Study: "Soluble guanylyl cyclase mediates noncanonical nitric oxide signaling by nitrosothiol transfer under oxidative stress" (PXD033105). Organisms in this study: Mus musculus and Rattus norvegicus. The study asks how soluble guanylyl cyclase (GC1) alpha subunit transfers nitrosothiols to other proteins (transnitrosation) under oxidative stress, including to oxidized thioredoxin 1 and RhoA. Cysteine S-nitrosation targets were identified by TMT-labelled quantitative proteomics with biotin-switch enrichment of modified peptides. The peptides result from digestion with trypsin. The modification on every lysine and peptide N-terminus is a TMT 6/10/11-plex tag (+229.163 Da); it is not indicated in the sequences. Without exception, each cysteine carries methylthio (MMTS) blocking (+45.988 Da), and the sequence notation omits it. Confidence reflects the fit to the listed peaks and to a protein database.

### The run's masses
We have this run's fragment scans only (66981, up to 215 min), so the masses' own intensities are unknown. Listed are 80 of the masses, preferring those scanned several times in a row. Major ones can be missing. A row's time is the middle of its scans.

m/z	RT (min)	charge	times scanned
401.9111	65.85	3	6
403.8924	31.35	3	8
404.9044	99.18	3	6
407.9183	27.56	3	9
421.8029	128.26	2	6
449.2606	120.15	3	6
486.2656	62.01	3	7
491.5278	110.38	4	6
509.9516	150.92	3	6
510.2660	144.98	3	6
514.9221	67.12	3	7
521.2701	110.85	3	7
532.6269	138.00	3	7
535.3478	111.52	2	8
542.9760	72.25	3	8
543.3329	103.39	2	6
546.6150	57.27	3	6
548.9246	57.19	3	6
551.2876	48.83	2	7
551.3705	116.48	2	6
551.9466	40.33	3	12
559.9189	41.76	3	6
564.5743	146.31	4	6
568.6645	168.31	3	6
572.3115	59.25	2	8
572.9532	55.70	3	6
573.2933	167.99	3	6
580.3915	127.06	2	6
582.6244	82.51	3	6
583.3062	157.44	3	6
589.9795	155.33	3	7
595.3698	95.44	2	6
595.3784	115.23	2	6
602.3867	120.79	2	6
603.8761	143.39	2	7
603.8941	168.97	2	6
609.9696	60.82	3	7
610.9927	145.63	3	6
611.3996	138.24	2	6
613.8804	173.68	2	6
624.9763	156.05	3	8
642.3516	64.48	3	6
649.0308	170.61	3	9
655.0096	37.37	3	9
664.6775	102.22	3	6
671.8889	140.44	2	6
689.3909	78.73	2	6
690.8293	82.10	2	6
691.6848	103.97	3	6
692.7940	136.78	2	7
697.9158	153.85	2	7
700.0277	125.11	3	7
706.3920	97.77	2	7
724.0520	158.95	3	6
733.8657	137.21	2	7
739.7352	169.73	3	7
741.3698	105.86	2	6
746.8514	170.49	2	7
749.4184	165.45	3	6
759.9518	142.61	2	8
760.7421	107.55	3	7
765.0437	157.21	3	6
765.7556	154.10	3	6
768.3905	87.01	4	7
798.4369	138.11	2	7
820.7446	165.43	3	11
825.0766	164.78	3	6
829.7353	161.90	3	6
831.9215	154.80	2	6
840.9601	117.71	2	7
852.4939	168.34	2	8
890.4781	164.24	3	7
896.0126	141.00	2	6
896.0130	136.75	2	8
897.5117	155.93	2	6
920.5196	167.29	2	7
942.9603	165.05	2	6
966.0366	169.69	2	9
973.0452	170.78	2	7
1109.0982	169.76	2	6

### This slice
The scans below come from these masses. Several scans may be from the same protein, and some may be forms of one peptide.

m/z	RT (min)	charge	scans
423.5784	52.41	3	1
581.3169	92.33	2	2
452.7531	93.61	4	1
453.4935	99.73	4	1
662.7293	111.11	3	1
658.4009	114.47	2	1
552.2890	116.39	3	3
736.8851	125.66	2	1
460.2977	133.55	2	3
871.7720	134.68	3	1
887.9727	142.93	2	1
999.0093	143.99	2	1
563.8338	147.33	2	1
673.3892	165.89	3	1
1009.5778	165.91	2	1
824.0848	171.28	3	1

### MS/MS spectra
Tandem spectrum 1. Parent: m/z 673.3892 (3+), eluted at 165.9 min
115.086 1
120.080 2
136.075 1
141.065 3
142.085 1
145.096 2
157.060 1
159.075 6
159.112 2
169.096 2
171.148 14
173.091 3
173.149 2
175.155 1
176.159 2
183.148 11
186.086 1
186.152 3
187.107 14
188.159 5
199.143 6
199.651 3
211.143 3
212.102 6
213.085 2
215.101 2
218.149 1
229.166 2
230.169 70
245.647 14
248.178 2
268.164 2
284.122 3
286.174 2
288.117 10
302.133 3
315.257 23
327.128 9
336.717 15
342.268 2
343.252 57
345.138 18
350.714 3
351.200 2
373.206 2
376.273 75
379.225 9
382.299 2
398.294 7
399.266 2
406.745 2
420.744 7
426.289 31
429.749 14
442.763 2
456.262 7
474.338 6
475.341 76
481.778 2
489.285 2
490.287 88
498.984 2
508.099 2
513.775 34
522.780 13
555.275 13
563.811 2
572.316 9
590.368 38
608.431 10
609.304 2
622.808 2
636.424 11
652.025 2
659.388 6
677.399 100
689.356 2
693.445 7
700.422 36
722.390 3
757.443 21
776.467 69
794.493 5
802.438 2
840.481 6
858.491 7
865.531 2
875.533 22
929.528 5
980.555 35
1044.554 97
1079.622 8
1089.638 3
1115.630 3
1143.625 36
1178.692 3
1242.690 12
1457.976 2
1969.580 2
Ranked matches:
* LM(ox)PLGTADVVVSDVK: 99%
Peak identities:
* 141.065 = int(GT-H2O)
* 145.096 = int(TA-CO)
* 159.075 = int(GT)
* 159.112 = int(VS-CO)
* 169.096 = int(VS-H2O)
* 171.148 = int(VV-CO)
* 173.091 = int(TA)
* 183.148 = int(PL-CO)
* 187.107 = int(VS)
* 199.143 = int(VV)
* 211.143 = int(PL)
* 215.101 = int(DV)
* 230.169 = intact tag
* 268.164 = int(PLG)
* 284.122 = int(VSD-H2O)
* 286.174 = int(VVS)
* 288.117 = int(TAD)
* 302.133 = int(VSD)
* 315.257 = a1
* 343.252 = b1
* 345.138 = int(GTAD)
* 376.273 = y1
* 426.289 = b2-CH4SO
* 475.341 = y2
* 490.287 = b2
* 555.275 = int(PLGTAD)
* 590.368 = y3
* 636.424 = b4-CH4SO
* 659.388 = y4-H2O
* 677.399 = y4
* 693.445 = b5-CH4SO
* 700.422 = b4
* 757.443 = b5
* 776.467 = y5
* 794.493 = b6-CH4SO
* 840.481 = b6-H2O
* 858.491 = b6
* 865.531 = b7-CH4SO
* 875.533 = y6
* 929.528 = b7
* 980.555 = b8-CH4SO
* 1044.554 = b8
* 1079.622 = b9-CH4SO
* 1089.638 = y8
* 1115.630 = a9
* 1143.625 = b9
* 1178.692 = b10-CH4SO
* 1242.690 = b10

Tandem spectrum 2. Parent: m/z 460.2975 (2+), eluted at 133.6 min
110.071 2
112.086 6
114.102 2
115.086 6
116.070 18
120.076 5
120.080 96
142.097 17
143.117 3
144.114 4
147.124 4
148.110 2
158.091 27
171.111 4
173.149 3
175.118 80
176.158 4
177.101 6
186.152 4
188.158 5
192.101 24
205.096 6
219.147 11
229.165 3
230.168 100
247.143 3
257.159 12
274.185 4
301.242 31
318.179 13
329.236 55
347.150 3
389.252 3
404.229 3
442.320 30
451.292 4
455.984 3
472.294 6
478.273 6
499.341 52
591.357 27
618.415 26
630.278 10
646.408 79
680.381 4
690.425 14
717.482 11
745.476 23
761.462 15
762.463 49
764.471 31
Ranked matches: unknown

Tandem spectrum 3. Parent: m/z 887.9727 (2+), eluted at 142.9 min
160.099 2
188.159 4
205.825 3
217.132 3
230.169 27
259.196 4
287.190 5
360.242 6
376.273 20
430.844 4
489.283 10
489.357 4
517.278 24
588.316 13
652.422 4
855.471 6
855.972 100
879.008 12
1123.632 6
Ranked matches:
* GTEAPFSGM(ox)YLK: 99%
Peak identities:
* 230.169 = intact tag
* 259.196 = a1
* 287.190 = b1
* 360.242 = a2
* 376.273 = y1
* 489.283 = a3
* 489.357 = y2
* 517.278 = b3
* 588.316 = b4
* 652.422 = y3
* 855.972 = prec-CH4SO++
* 1123.632 = y8-CH4SO

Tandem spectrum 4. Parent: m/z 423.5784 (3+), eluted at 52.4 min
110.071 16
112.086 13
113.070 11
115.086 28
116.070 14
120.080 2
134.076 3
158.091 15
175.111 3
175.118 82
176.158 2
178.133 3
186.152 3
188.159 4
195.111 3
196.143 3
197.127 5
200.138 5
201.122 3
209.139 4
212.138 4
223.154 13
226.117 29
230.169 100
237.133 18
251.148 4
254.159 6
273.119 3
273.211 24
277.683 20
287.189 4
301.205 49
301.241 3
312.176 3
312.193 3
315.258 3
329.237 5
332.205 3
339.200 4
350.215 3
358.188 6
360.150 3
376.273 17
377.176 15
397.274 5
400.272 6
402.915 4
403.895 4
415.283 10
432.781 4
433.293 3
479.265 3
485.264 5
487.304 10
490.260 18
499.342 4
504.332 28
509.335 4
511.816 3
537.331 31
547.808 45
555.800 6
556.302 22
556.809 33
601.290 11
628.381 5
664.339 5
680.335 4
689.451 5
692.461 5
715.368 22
Ranked matches:
* APRPQLSDR: 95%
Peak identities:
* 112.086 = imm(R-NH3)
* 158.091 = y1-NH3
* 175.118 = y1
* 230.169 = intact tag
* 273.119 = y2-NH3
* 273.211 = a1
* 277.683 = b3++
* 301.205 = b1
* 339.200 = int(PQL)
* 358.188 = y6++
* 360.150 = y3-NH3
* 377.176 = y3
* 490.260 = y4
* 537.331 = b3-NH3
* 547.808 = b8++
* 601.290 = y5-NH3
* 715.368 = y6

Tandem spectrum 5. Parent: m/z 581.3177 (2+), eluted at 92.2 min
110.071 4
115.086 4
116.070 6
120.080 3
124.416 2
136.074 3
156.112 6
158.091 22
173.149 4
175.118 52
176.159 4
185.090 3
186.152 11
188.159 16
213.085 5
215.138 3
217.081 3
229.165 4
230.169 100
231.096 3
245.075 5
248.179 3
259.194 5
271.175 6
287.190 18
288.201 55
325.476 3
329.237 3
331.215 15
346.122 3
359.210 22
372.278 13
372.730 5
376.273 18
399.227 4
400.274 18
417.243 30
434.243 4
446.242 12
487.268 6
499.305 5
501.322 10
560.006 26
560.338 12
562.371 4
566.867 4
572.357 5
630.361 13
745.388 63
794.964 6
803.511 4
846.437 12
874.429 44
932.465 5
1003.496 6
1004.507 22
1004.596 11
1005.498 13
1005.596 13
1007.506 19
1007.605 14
Ranked matches:
* GLTEDEIR: 99%
Peak identities:
* 158.091 = y1-NH3
* 175.118 = y1
* 213.085 = int(TE-H2O)
* 215.138 = int(LT)
* 217.081 = int(ED-CO)
* 230.169 = intact tag
* 231.096 = int(TE)
* 245.075 = int(ED)
* 259.194 = a1
* 271.175 = y2-NH3
* 287.190 = b1
* 288.201 = y2
* 346.122 = int(TED)
* 372.278 = a2
* 400.274 = b2
* 417.243 = y3
* 501.322 = b3
* 630.361 = b4
* 745.388 = b5
* 846.437 = a6
* 874.429 = b6

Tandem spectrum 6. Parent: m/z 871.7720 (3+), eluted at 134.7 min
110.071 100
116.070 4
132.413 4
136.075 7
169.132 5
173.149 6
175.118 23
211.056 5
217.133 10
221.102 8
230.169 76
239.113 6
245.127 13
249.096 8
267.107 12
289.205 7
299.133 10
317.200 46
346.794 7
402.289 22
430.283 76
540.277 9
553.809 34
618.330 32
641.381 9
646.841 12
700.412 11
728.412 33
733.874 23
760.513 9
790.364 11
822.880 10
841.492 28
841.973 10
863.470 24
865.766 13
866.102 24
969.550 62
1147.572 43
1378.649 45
Ranked matches:
* SLPGGSLQHEGSSPFLTEANAER: 99%
Peak identities:
* 110.071 = imm(H)
* 175.118 = y1
* 217.133 = int(PF-CO)
* 230.169 = intact tag
* 239.113 = int(HE-CO)
* 245.127 = int(PF)
* 249.096 = int(HE-H2O)
* 267.107 = int(HE)
* 289.205 = a1
* 299.133 = int(PGGS)
* 317.200 = b1
* 402.289 = a2
* 430.283 = b2
* 540.277 = int(PGGSLQ)
* 553.809 = b9++
* 618.330 = b10++
* 641.381 = b5
* 646.841 = b11++
* 700.412 = a6
* 728.412 = b6
* 733.874 = b13++
* 790.364 = y7
* 822.880 = y15++
* 841.492 = b7
* 865.766 = prec-H2O+++
* 866.102 = prec-NH3+++
* 969.550 = b8
* 1147.572 = y10
* 1378.649 = y13

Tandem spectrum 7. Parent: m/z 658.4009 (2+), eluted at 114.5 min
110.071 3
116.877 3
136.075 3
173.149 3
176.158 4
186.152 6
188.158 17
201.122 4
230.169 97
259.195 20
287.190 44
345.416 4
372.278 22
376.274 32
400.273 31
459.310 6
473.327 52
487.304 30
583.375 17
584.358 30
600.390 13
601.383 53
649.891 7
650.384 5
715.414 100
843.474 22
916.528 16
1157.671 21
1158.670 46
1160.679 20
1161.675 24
Ranked matches:
* GLSLDQPK: 99%
Peak identities:
* 201.122 = int(LS)
* 230.169 = intact tag
* 259.195 = a1
* 287.190 = b1
* 372.278 = a2
* 376.274 = y1
* 400.273 = b2
* 459.310 = a3
* 473.327 = y2
* 487.304 = b3
* 583.375 = y3-H2O
* 584.358 = y3-NH3
* 600.390 = b4
* 601.383 = y3
* 649.891 = prec-NH3++
* 715.414 = b5
* 843.474 = b6
* 916.528 = y6

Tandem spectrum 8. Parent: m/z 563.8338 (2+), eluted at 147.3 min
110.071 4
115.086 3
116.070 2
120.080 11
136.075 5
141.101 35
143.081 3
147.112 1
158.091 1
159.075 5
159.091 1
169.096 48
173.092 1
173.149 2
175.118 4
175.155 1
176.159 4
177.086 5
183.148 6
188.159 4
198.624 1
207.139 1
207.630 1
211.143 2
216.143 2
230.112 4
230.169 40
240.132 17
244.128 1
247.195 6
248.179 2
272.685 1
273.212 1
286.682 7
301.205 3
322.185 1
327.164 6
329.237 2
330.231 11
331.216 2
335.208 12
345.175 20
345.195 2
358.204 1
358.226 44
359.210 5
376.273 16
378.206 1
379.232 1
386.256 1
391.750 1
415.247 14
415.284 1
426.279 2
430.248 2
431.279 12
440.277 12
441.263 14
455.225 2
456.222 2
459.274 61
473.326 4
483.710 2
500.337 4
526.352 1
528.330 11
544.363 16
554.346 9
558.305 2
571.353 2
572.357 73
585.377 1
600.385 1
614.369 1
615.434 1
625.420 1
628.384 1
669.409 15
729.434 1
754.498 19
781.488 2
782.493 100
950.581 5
Ranked matches:
* QTLPLPAAS: 99%
Peak identities:
* 115.086 = int(AA-CO)
* 141.101 = int(PA-CO)
* 143.081 = int(AA)
* 159.075 = y2-H2O
* 169.096 = int(PA)
* 177.086 = y2
* 183.148 = int(LP-CO)
* 211.143 = int(LP)
* 230.112 = y3-H2O
* 230.169 = intact tag
* 240.132 = int(PAA)
* 327.164 = y4-H2O
* 330.231 = a1
* 345.175 = y4
* 358.226 = b1
* 379.232 = int(PLPA)
* 431.279 = a2
* 441.263 = b2-H2O
* 459.274 = b2
* 544.363 = a3
* 554.346 = b3-H2O
* 572.357 = b3
* 669.409 = b4
* 754.498 = a5
* 782.493 = b5
* 950.581 = b7

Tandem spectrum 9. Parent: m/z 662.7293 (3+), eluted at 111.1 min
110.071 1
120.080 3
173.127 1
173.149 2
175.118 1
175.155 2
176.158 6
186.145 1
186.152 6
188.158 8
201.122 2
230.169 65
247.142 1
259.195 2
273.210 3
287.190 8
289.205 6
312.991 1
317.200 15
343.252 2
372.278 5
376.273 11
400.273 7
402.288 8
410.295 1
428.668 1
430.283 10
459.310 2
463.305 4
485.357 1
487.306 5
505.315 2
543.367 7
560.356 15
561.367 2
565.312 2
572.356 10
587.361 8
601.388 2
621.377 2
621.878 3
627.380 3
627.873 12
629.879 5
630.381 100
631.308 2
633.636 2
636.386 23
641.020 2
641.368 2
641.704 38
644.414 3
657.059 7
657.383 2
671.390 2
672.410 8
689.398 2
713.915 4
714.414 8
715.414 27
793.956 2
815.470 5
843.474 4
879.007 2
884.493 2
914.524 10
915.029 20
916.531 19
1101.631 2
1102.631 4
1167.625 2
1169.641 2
Against scan 7, the neutral mass is about 670.38 Da heavier. Shared peaks include scan 7's b1, b2, b3, b5, b6 and y1.
Ranked matches:
* GLSLDQPKEPSK: 99%
Peak identities:
* 230.169 = intact tag
* 259.195 = a1
* 287.190 = b1
* 372.278 = a2
* 376.273 = y1
* 400.273 = b2
* 459.310 = a3
* 463.305 = y2
* 487.306 = b3
* 560.356 = y3
* 572.356 = y6++
* 627.380 = y7-H2O++
* 627.873 = y7-NH3++
* 636.386 = y7++
* 657.059 = prec-NH3+++
* 671.390 = y4-H2O
* 689.398 = y4
* 713.915 = b9++
* 715.414 = b5
* 793.956 = y10++
* 843.474 = b6

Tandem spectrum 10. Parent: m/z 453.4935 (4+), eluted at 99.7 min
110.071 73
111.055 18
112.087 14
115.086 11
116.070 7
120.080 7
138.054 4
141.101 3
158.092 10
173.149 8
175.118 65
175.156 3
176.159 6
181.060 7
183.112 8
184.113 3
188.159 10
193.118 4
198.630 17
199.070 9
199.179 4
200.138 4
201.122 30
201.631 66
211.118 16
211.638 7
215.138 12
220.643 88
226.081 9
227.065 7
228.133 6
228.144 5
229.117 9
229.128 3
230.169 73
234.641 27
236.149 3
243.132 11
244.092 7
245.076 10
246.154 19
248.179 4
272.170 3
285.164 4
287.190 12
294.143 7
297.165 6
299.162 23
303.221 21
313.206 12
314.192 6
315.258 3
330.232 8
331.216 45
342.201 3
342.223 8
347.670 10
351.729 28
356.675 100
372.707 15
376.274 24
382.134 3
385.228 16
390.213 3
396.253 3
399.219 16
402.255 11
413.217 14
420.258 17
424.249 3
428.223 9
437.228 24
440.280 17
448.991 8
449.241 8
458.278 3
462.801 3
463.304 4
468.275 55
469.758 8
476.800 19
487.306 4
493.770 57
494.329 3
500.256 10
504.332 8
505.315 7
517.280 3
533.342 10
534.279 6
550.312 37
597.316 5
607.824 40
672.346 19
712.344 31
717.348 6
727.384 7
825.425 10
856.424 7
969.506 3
Ranked matches:
* THEDILENLDARR: 65%
* THEDILENLDRAR: 30%
Peak identities, taking the likeliest candidate:
* 110.071 = imm(H)
* 112.087 = imm(R-NH3)
* 158.092 = y1-NH3
* 175.118 = y1
* 193.118 = y3-NH3++
* 200.138 = int(NL-CO)
* 201.122 = int(DI-CO)
* 201.631 = y3++
* 215.138 = int(LE-CO)
* 226.081 = int(EN-H2O)
* 227.065 = int(ED-H2O)
* 228.133 = int(NL)
* 228.144 = int(AR)
* 229.117 = int(DI)
* 230.169 = intact tag
* 234.641 = b2++
* 243.132 = int(LE)
* 244.092 = int(EN)
* 245.076 = int(ED)
* 299.162 = b3++
* 303.221 = a1
* 313.206 = y2-H2O
* 314.192 = y2-NH3
* 331.216 = b1
* 342.201 = int(DIL)
* 347.670 = b4-H2O++
* 356.675 = b4++
* 372.707 = y6++
* 382.134 = int(HED)
* 385.228 = y3-NH3
* 402.255 = y3
* 413.217 = b5++
* 428.223 = y7-H2O++
* 437.228 = y7++
* 440.280 = a2
* 448.991 = prec-H2O++++
* 449.241 = prec-NH3++++
* 468.275 = b2
* 469.758 = b6++
* 493.770 = y8++
* 500.256 = y4-NH3
* 517.280 = y4
* 534.279 = b7++
* 550.312 = y9++
* 597.316 = b3
* 607.824 = y10++
* 672.346 = y11++
* 712.344 = b4
* 727.384 = y6-NH3
* 825.425 = b5
* 856.424 = y7-NH3
* 969.506 = y8-NH3

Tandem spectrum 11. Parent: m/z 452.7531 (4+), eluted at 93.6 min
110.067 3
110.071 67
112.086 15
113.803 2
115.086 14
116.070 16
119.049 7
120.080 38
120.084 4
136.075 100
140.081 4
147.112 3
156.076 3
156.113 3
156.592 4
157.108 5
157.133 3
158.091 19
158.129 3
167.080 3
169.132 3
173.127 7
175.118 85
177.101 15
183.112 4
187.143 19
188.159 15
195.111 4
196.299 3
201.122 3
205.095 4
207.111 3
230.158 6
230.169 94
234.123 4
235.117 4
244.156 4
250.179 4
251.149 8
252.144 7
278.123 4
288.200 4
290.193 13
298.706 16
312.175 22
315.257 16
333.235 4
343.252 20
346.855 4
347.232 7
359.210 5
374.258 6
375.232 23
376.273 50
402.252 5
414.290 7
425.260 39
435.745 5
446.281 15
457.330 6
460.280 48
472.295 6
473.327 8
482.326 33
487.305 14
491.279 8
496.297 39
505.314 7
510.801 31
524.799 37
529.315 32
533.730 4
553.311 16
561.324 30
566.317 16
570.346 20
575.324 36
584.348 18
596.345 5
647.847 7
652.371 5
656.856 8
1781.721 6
Ranked matches:
* LRPPPEETYALHR: 99%
Peak identities:
* 110.071 = imm(H)
* 112.086 = imm(R-NH3)
* 136.075 = imm(Y)
* 156.592 = y2++
* 157.108 = y1-H2O
* 158.091 = y1-NH3
* 175.118 = y1
* 195.111 = int(PP)
* 230.169 = intact tag
* 250.179 = b2++
* 251.149 = int(LH)
* 290.193 = b3-NH3++
* 298.706 = b3++
* 312.175 = y2
* 315.257 = a1
* 343.252 = b1
* 347.232 = b4++
* 425.260 = y3
* 460.280 = b6++
* 482.326 = b2-NH3
* 496.297 = y4
* 524.799 = b7++
* 566.317 = b8-H2O++
* 575.324 = b8++
* 647.847 = b9-H2O++
* 656.856 = b9++

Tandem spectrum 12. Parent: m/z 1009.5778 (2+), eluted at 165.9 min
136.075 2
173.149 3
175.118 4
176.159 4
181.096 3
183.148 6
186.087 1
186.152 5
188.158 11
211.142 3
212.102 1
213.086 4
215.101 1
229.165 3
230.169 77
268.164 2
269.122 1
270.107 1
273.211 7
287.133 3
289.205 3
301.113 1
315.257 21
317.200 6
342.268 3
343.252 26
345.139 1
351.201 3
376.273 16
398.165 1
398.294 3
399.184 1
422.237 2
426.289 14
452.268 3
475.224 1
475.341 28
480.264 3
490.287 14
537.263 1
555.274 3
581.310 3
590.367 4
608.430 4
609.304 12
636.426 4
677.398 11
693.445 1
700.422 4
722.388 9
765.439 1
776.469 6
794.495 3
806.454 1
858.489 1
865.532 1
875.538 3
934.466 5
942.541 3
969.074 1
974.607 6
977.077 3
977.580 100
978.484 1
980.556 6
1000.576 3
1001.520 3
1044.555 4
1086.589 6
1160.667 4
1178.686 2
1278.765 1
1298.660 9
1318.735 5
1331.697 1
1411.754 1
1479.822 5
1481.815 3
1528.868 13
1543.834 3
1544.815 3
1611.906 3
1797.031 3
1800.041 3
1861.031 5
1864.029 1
Same neutral mass as scan 1, in a different charge state and at about the same time. The peaks in common include that scan's b6, b8, y1, y2, y3, y4, y5 and y6.
Ranked matches:
* LM(ox)PLGTADVVVSDVK: 99%
Peak identities:
* 230.169 = intact tag
* 268.164 = int(PLG)
* 315.257 = a1
* 343.252 = b1
* 345.139 = int(GTAD)
* 376.273 = y1
* 426.289 = b2-CH4SO
* 475.341 = y2
* 490.287 = b2
* 555.274 = int(PLGTAD)
* 590.367 = y3
* 636.426 = b4-CH4SO
* 677.398 = y4
* 693.445 = b5-CH4SO
* 700.422 = b4
* 776.469 = y5
* 794.495 = b6-CH4SO
* 858.489 = b6
* 865.532 = b7-CH4SO
* 875.538 = y6
* 974.607 = y7
* 977.580 = prec-CH4SO++
* 980.556 = b8-CH4SO
* 1000.576 = prec-H2O++
* 1044.555 = b8
* 1160.667 = y9
* 1178.686 = b10-CH4SO
* 1318.735 = y11
* 1479.822 = b13-CH4SO
* 1528.868 = y13
* 1611.906 = y14-CH4SO

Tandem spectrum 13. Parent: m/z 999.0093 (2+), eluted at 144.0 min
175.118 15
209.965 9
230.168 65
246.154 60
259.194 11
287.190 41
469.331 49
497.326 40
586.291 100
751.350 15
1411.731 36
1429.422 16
Ranked matches:
* GPLPPGFSTVNDPQDAR: 90%
Peak identities:
* 175.118 = y1
* 230.168 = intact tag
* 246.154 = y2
* 259.194 = a1
* 287.190 = b1
* 469.331 = a3
* 497.326 = b3
* 586.291 = y5
* 1411.731 = b12

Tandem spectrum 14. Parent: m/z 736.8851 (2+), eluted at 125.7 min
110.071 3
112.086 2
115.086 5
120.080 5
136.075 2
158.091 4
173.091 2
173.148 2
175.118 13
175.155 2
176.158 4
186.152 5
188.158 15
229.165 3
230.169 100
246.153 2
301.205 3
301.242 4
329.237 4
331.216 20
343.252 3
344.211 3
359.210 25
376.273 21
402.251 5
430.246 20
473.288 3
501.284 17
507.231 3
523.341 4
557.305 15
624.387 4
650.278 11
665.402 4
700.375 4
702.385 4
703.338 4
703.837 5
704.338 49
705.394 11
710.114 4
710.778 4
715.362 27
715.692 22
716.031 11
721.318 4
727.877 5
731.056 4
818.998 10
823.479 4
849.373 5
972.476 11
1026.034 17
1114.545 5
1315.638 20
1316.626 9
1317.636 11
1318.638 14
Ranked matches:
* EAACAQTFK: 99%
Peak identities:
* 120.080 = imm(F)
* 230.169 = intact tag
* 331.216 = a1
* 359.210 = b1
* 376.273 = y1
* 402.251 = a2
* 430.246 = b2
* 473.288 = a3
* 501.284 = b3
* 523.341 = y2
* 624.387 = y3
* 650.278 = b4
* 721.318 = b5
* 727.877 = prec-H2O++
* 823.479 = y5
* 849.373 = b6
* 972.476 = y6
* 1114.545 = y8

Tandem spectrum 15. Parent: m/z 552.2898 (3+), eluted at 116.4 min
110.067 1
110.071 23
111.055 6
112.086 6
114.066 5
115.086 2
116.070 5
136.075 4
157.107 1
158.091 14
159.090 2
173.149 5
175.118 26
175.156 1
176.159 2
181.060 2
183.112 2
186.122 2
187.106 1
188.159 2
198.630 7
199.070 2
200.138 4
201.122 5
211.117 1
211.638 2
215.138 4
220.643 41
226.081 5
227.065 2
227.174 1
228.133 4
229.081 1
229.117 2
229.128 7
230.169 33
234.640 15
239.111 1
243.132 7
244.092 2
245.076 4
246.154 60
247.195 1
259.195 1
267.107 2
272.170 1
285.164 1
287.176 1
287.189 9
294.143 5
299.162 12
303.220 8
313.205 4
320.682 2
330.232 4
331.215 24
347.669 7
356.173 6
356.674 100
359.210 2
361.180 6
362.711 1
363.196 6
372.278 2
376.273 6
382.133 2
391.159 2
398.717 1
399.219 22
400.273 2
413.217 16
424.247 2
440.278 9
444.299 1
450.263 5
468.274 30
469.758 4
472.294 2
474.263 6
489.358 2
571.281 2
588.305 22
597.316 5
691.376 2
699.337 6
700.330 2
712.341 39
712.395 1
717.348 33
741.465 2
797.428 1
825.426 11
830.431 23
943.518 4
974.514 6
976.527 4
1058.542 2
Ranked matches:
* THEDILENLDAR: 99%
Peak identities:
* 110.071 = imm(H)
* 112.086 = imm(R-NH3)
* 157.107 = y1-H2O
* 158.091 = y1-NH3
* 175.118 = y1
* 200.138 = int(NL-CO)
* 201.122 = int(DI-CO)
* 215.138 = int(LE-CO)
* 226.081 = int(EN-H2O)
* 227.065 = int(ED-H2O)
* 227.174 = int(IL)
* 228.133 = int(NL)
* 229.117 = int(DI)
* 229.128 = y2-NH3
* 230.169 = intact tag
* 234.640 = b2++
* 239.111 = int(HE-CO)
* 243.132 = int(LE)
* 244.092 = int(EN)
* 245.076 = int(ED)
* 246.154 = y2
* 267.107 = int(HE)
* 299.162 = b3++
* 303.220 = a1
* 331.215 = b1
* 347.669 = b4-H2O++
* 356.674 = b4++
* 361.180 = y3
* 382.133 = int(HED)
* 413.217 = b5++
* 440.278 = a2
* 450.263 = b2-H2O
* 468.274 = b2
* 469.758 = b6++
* 474.263 = y4
* 571.281 = y5-NH3
* 588.305 = y5
* 597.316 = b3
* 699.337 = y6-H2O
* 712.341 = b4
* 717.348 = y6
* 797.428 = a5
* 825.426 = b5
* 830.431 = y7
* 943.518 = y8
* 1058.542 = y9

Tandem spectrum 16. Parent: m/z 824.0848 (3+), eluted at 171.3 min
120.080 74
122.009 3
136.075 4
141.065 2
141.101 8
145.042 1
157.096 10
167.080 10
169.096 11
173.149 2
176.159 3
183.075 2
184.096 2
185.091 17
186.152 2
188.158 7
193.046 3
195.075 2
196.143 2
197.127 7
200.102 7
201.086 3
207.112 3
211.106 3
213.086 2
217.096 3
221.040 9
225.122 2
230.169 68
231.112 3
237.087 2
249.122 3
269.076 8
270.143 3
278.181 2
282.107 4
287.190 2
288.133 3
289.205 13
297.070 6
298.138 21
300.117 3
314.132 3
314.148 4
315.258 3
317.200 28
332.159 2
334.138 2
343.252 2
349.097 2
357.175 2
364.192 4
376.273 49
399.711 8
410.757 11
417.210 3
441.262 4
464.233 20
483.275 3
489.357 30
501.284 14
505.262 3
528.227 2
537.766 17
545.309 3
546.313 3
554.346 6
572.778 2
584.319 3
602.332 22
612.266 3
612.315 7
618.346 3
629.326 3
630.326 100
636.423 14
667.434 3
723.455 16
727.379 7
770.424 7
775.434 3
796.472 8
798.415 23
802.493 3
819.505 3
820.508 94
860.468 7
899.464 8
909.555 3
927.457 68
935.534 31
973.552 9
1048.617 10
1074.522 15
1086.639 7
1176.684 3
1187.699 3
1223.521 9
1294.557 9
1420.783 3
Ranked matches:
* SPSEPAEFCAQLDPSFIK: 99%
Peak identities:
* 120.080 = imm(F)
* 141.101 = int(PA-CO)
* 157.096 = int(PS-CO)
* 167.080 = int(PS-H2O)
* 169.096 = int(PA)
* 183.075 = int(AE-H2O)
* 185.091 = int(PS)
* 193.046 = int(CA-CO)
* 200.102 = int(AQ)
* 201.086 = int(AE)
* 213.086 = int(DP)
* 221.040 = int(CA)
* 230.169 = intact tag
* 269.076 = int(FC-CO)
* 282.107 = int(DPS-H2O)
* 289.205 = a1
* 297.070 = int(FC)
* 298.138 = int(EPA)
* 300.117 = int(DPS)
* 314.132 = int(PSE)
* 314.148 = int(PSF-H2O)
* 317.200 = b1
* 332.159 = int(PSF)
* 349.097 = int(CAQ)
* 357.175 = int(QLD)
* 376.273 = y1
* 410.757 = y5++
* 483.275 = b3-H2O
* 489.357 = y2
* 501.284 = b3
* 602.332 = a4
* 612.315 = b4-H2O
* 630.326 = b4
* 636.423 = y3
* 723.455 = y4
* 727.379 = b5
* 770.424 = a6
* 798.415 = b6
* 802.493 = y5-H2O
* 820.508 = y5
* 899.464 = a7
* 927.457 = b7
* 935.534 = y6
* 1048.617 = y7
* 1074.522 = b8
* 1176.684 = y8
* 1223.521 = b9
* 1294.557 = b10

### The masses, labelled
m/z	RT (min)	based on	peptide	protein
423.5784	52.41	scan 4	APRPQLSDR	Coq8b
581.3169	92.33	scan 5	GLTEDEIR	Coq8b
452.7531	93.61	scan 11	LRPPPEETYALHR	Coq8b
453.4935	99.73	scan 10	THEDILENLDARR (uncertain)	Mpst, if the peptide is right
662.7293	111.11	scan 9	GLSLDQPKEPSK	Mvb12a
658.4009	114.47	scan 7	GLSLDQPK	Mvb12a
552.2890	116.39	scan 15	THEDILENLDAR	Mpst
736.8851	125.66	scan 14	EAACAQTFK	Coq8b
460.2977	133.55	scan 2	no label	-
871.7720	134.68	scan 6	SLPGGSLQHEGSSPFLTEANAER	Coq8b
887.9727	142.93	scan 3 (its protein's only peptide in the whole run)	GTEAPFSGM(ox)YLK	Msrb2 (rests on one peptide)
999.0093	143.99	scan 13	GPLPPGFSTVNDPQDAR	Mvb12a
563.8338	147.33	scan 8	QTLPLPAAS	Coq8b
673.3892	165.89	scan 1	LM(ox)PLGTADVVVSDVK	Mvb12a
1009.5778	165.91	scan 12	LM(ox)PLGTADVVVSDVK	Mvb12a
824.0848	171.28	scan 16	SPSEPAEFCAQLDPSFIK	Mpst

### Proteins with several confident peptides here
- Scans 1, 7, 9, 12 and 13: 4 peptides of Multivesicular body subunit 12A (Mvb12a, Q6P777, Rattus norvegicus). These scans cover residues 78-94, 107-121 and 166-177 of its 271 residues.
- Scans 4, 5, 6, 8, 11 and 14: 6 peptides of Atypical kinase COQ8B, mitochondrial (Coq8b, Q6AY19, Rattus norvegicus). These scans cover residues 54-61, 71-79, 115-137, 286-294, 474-486 and 520-528 of its 528 residues.
- Scans 15 and 16: 2 peptides of 3-mercaptopyruvate sulfurtransferase (Mpst, P97532, Rattus norvegicus). These scans cover residues 147-176 of its 297 residues. Scan 10 may belong here too.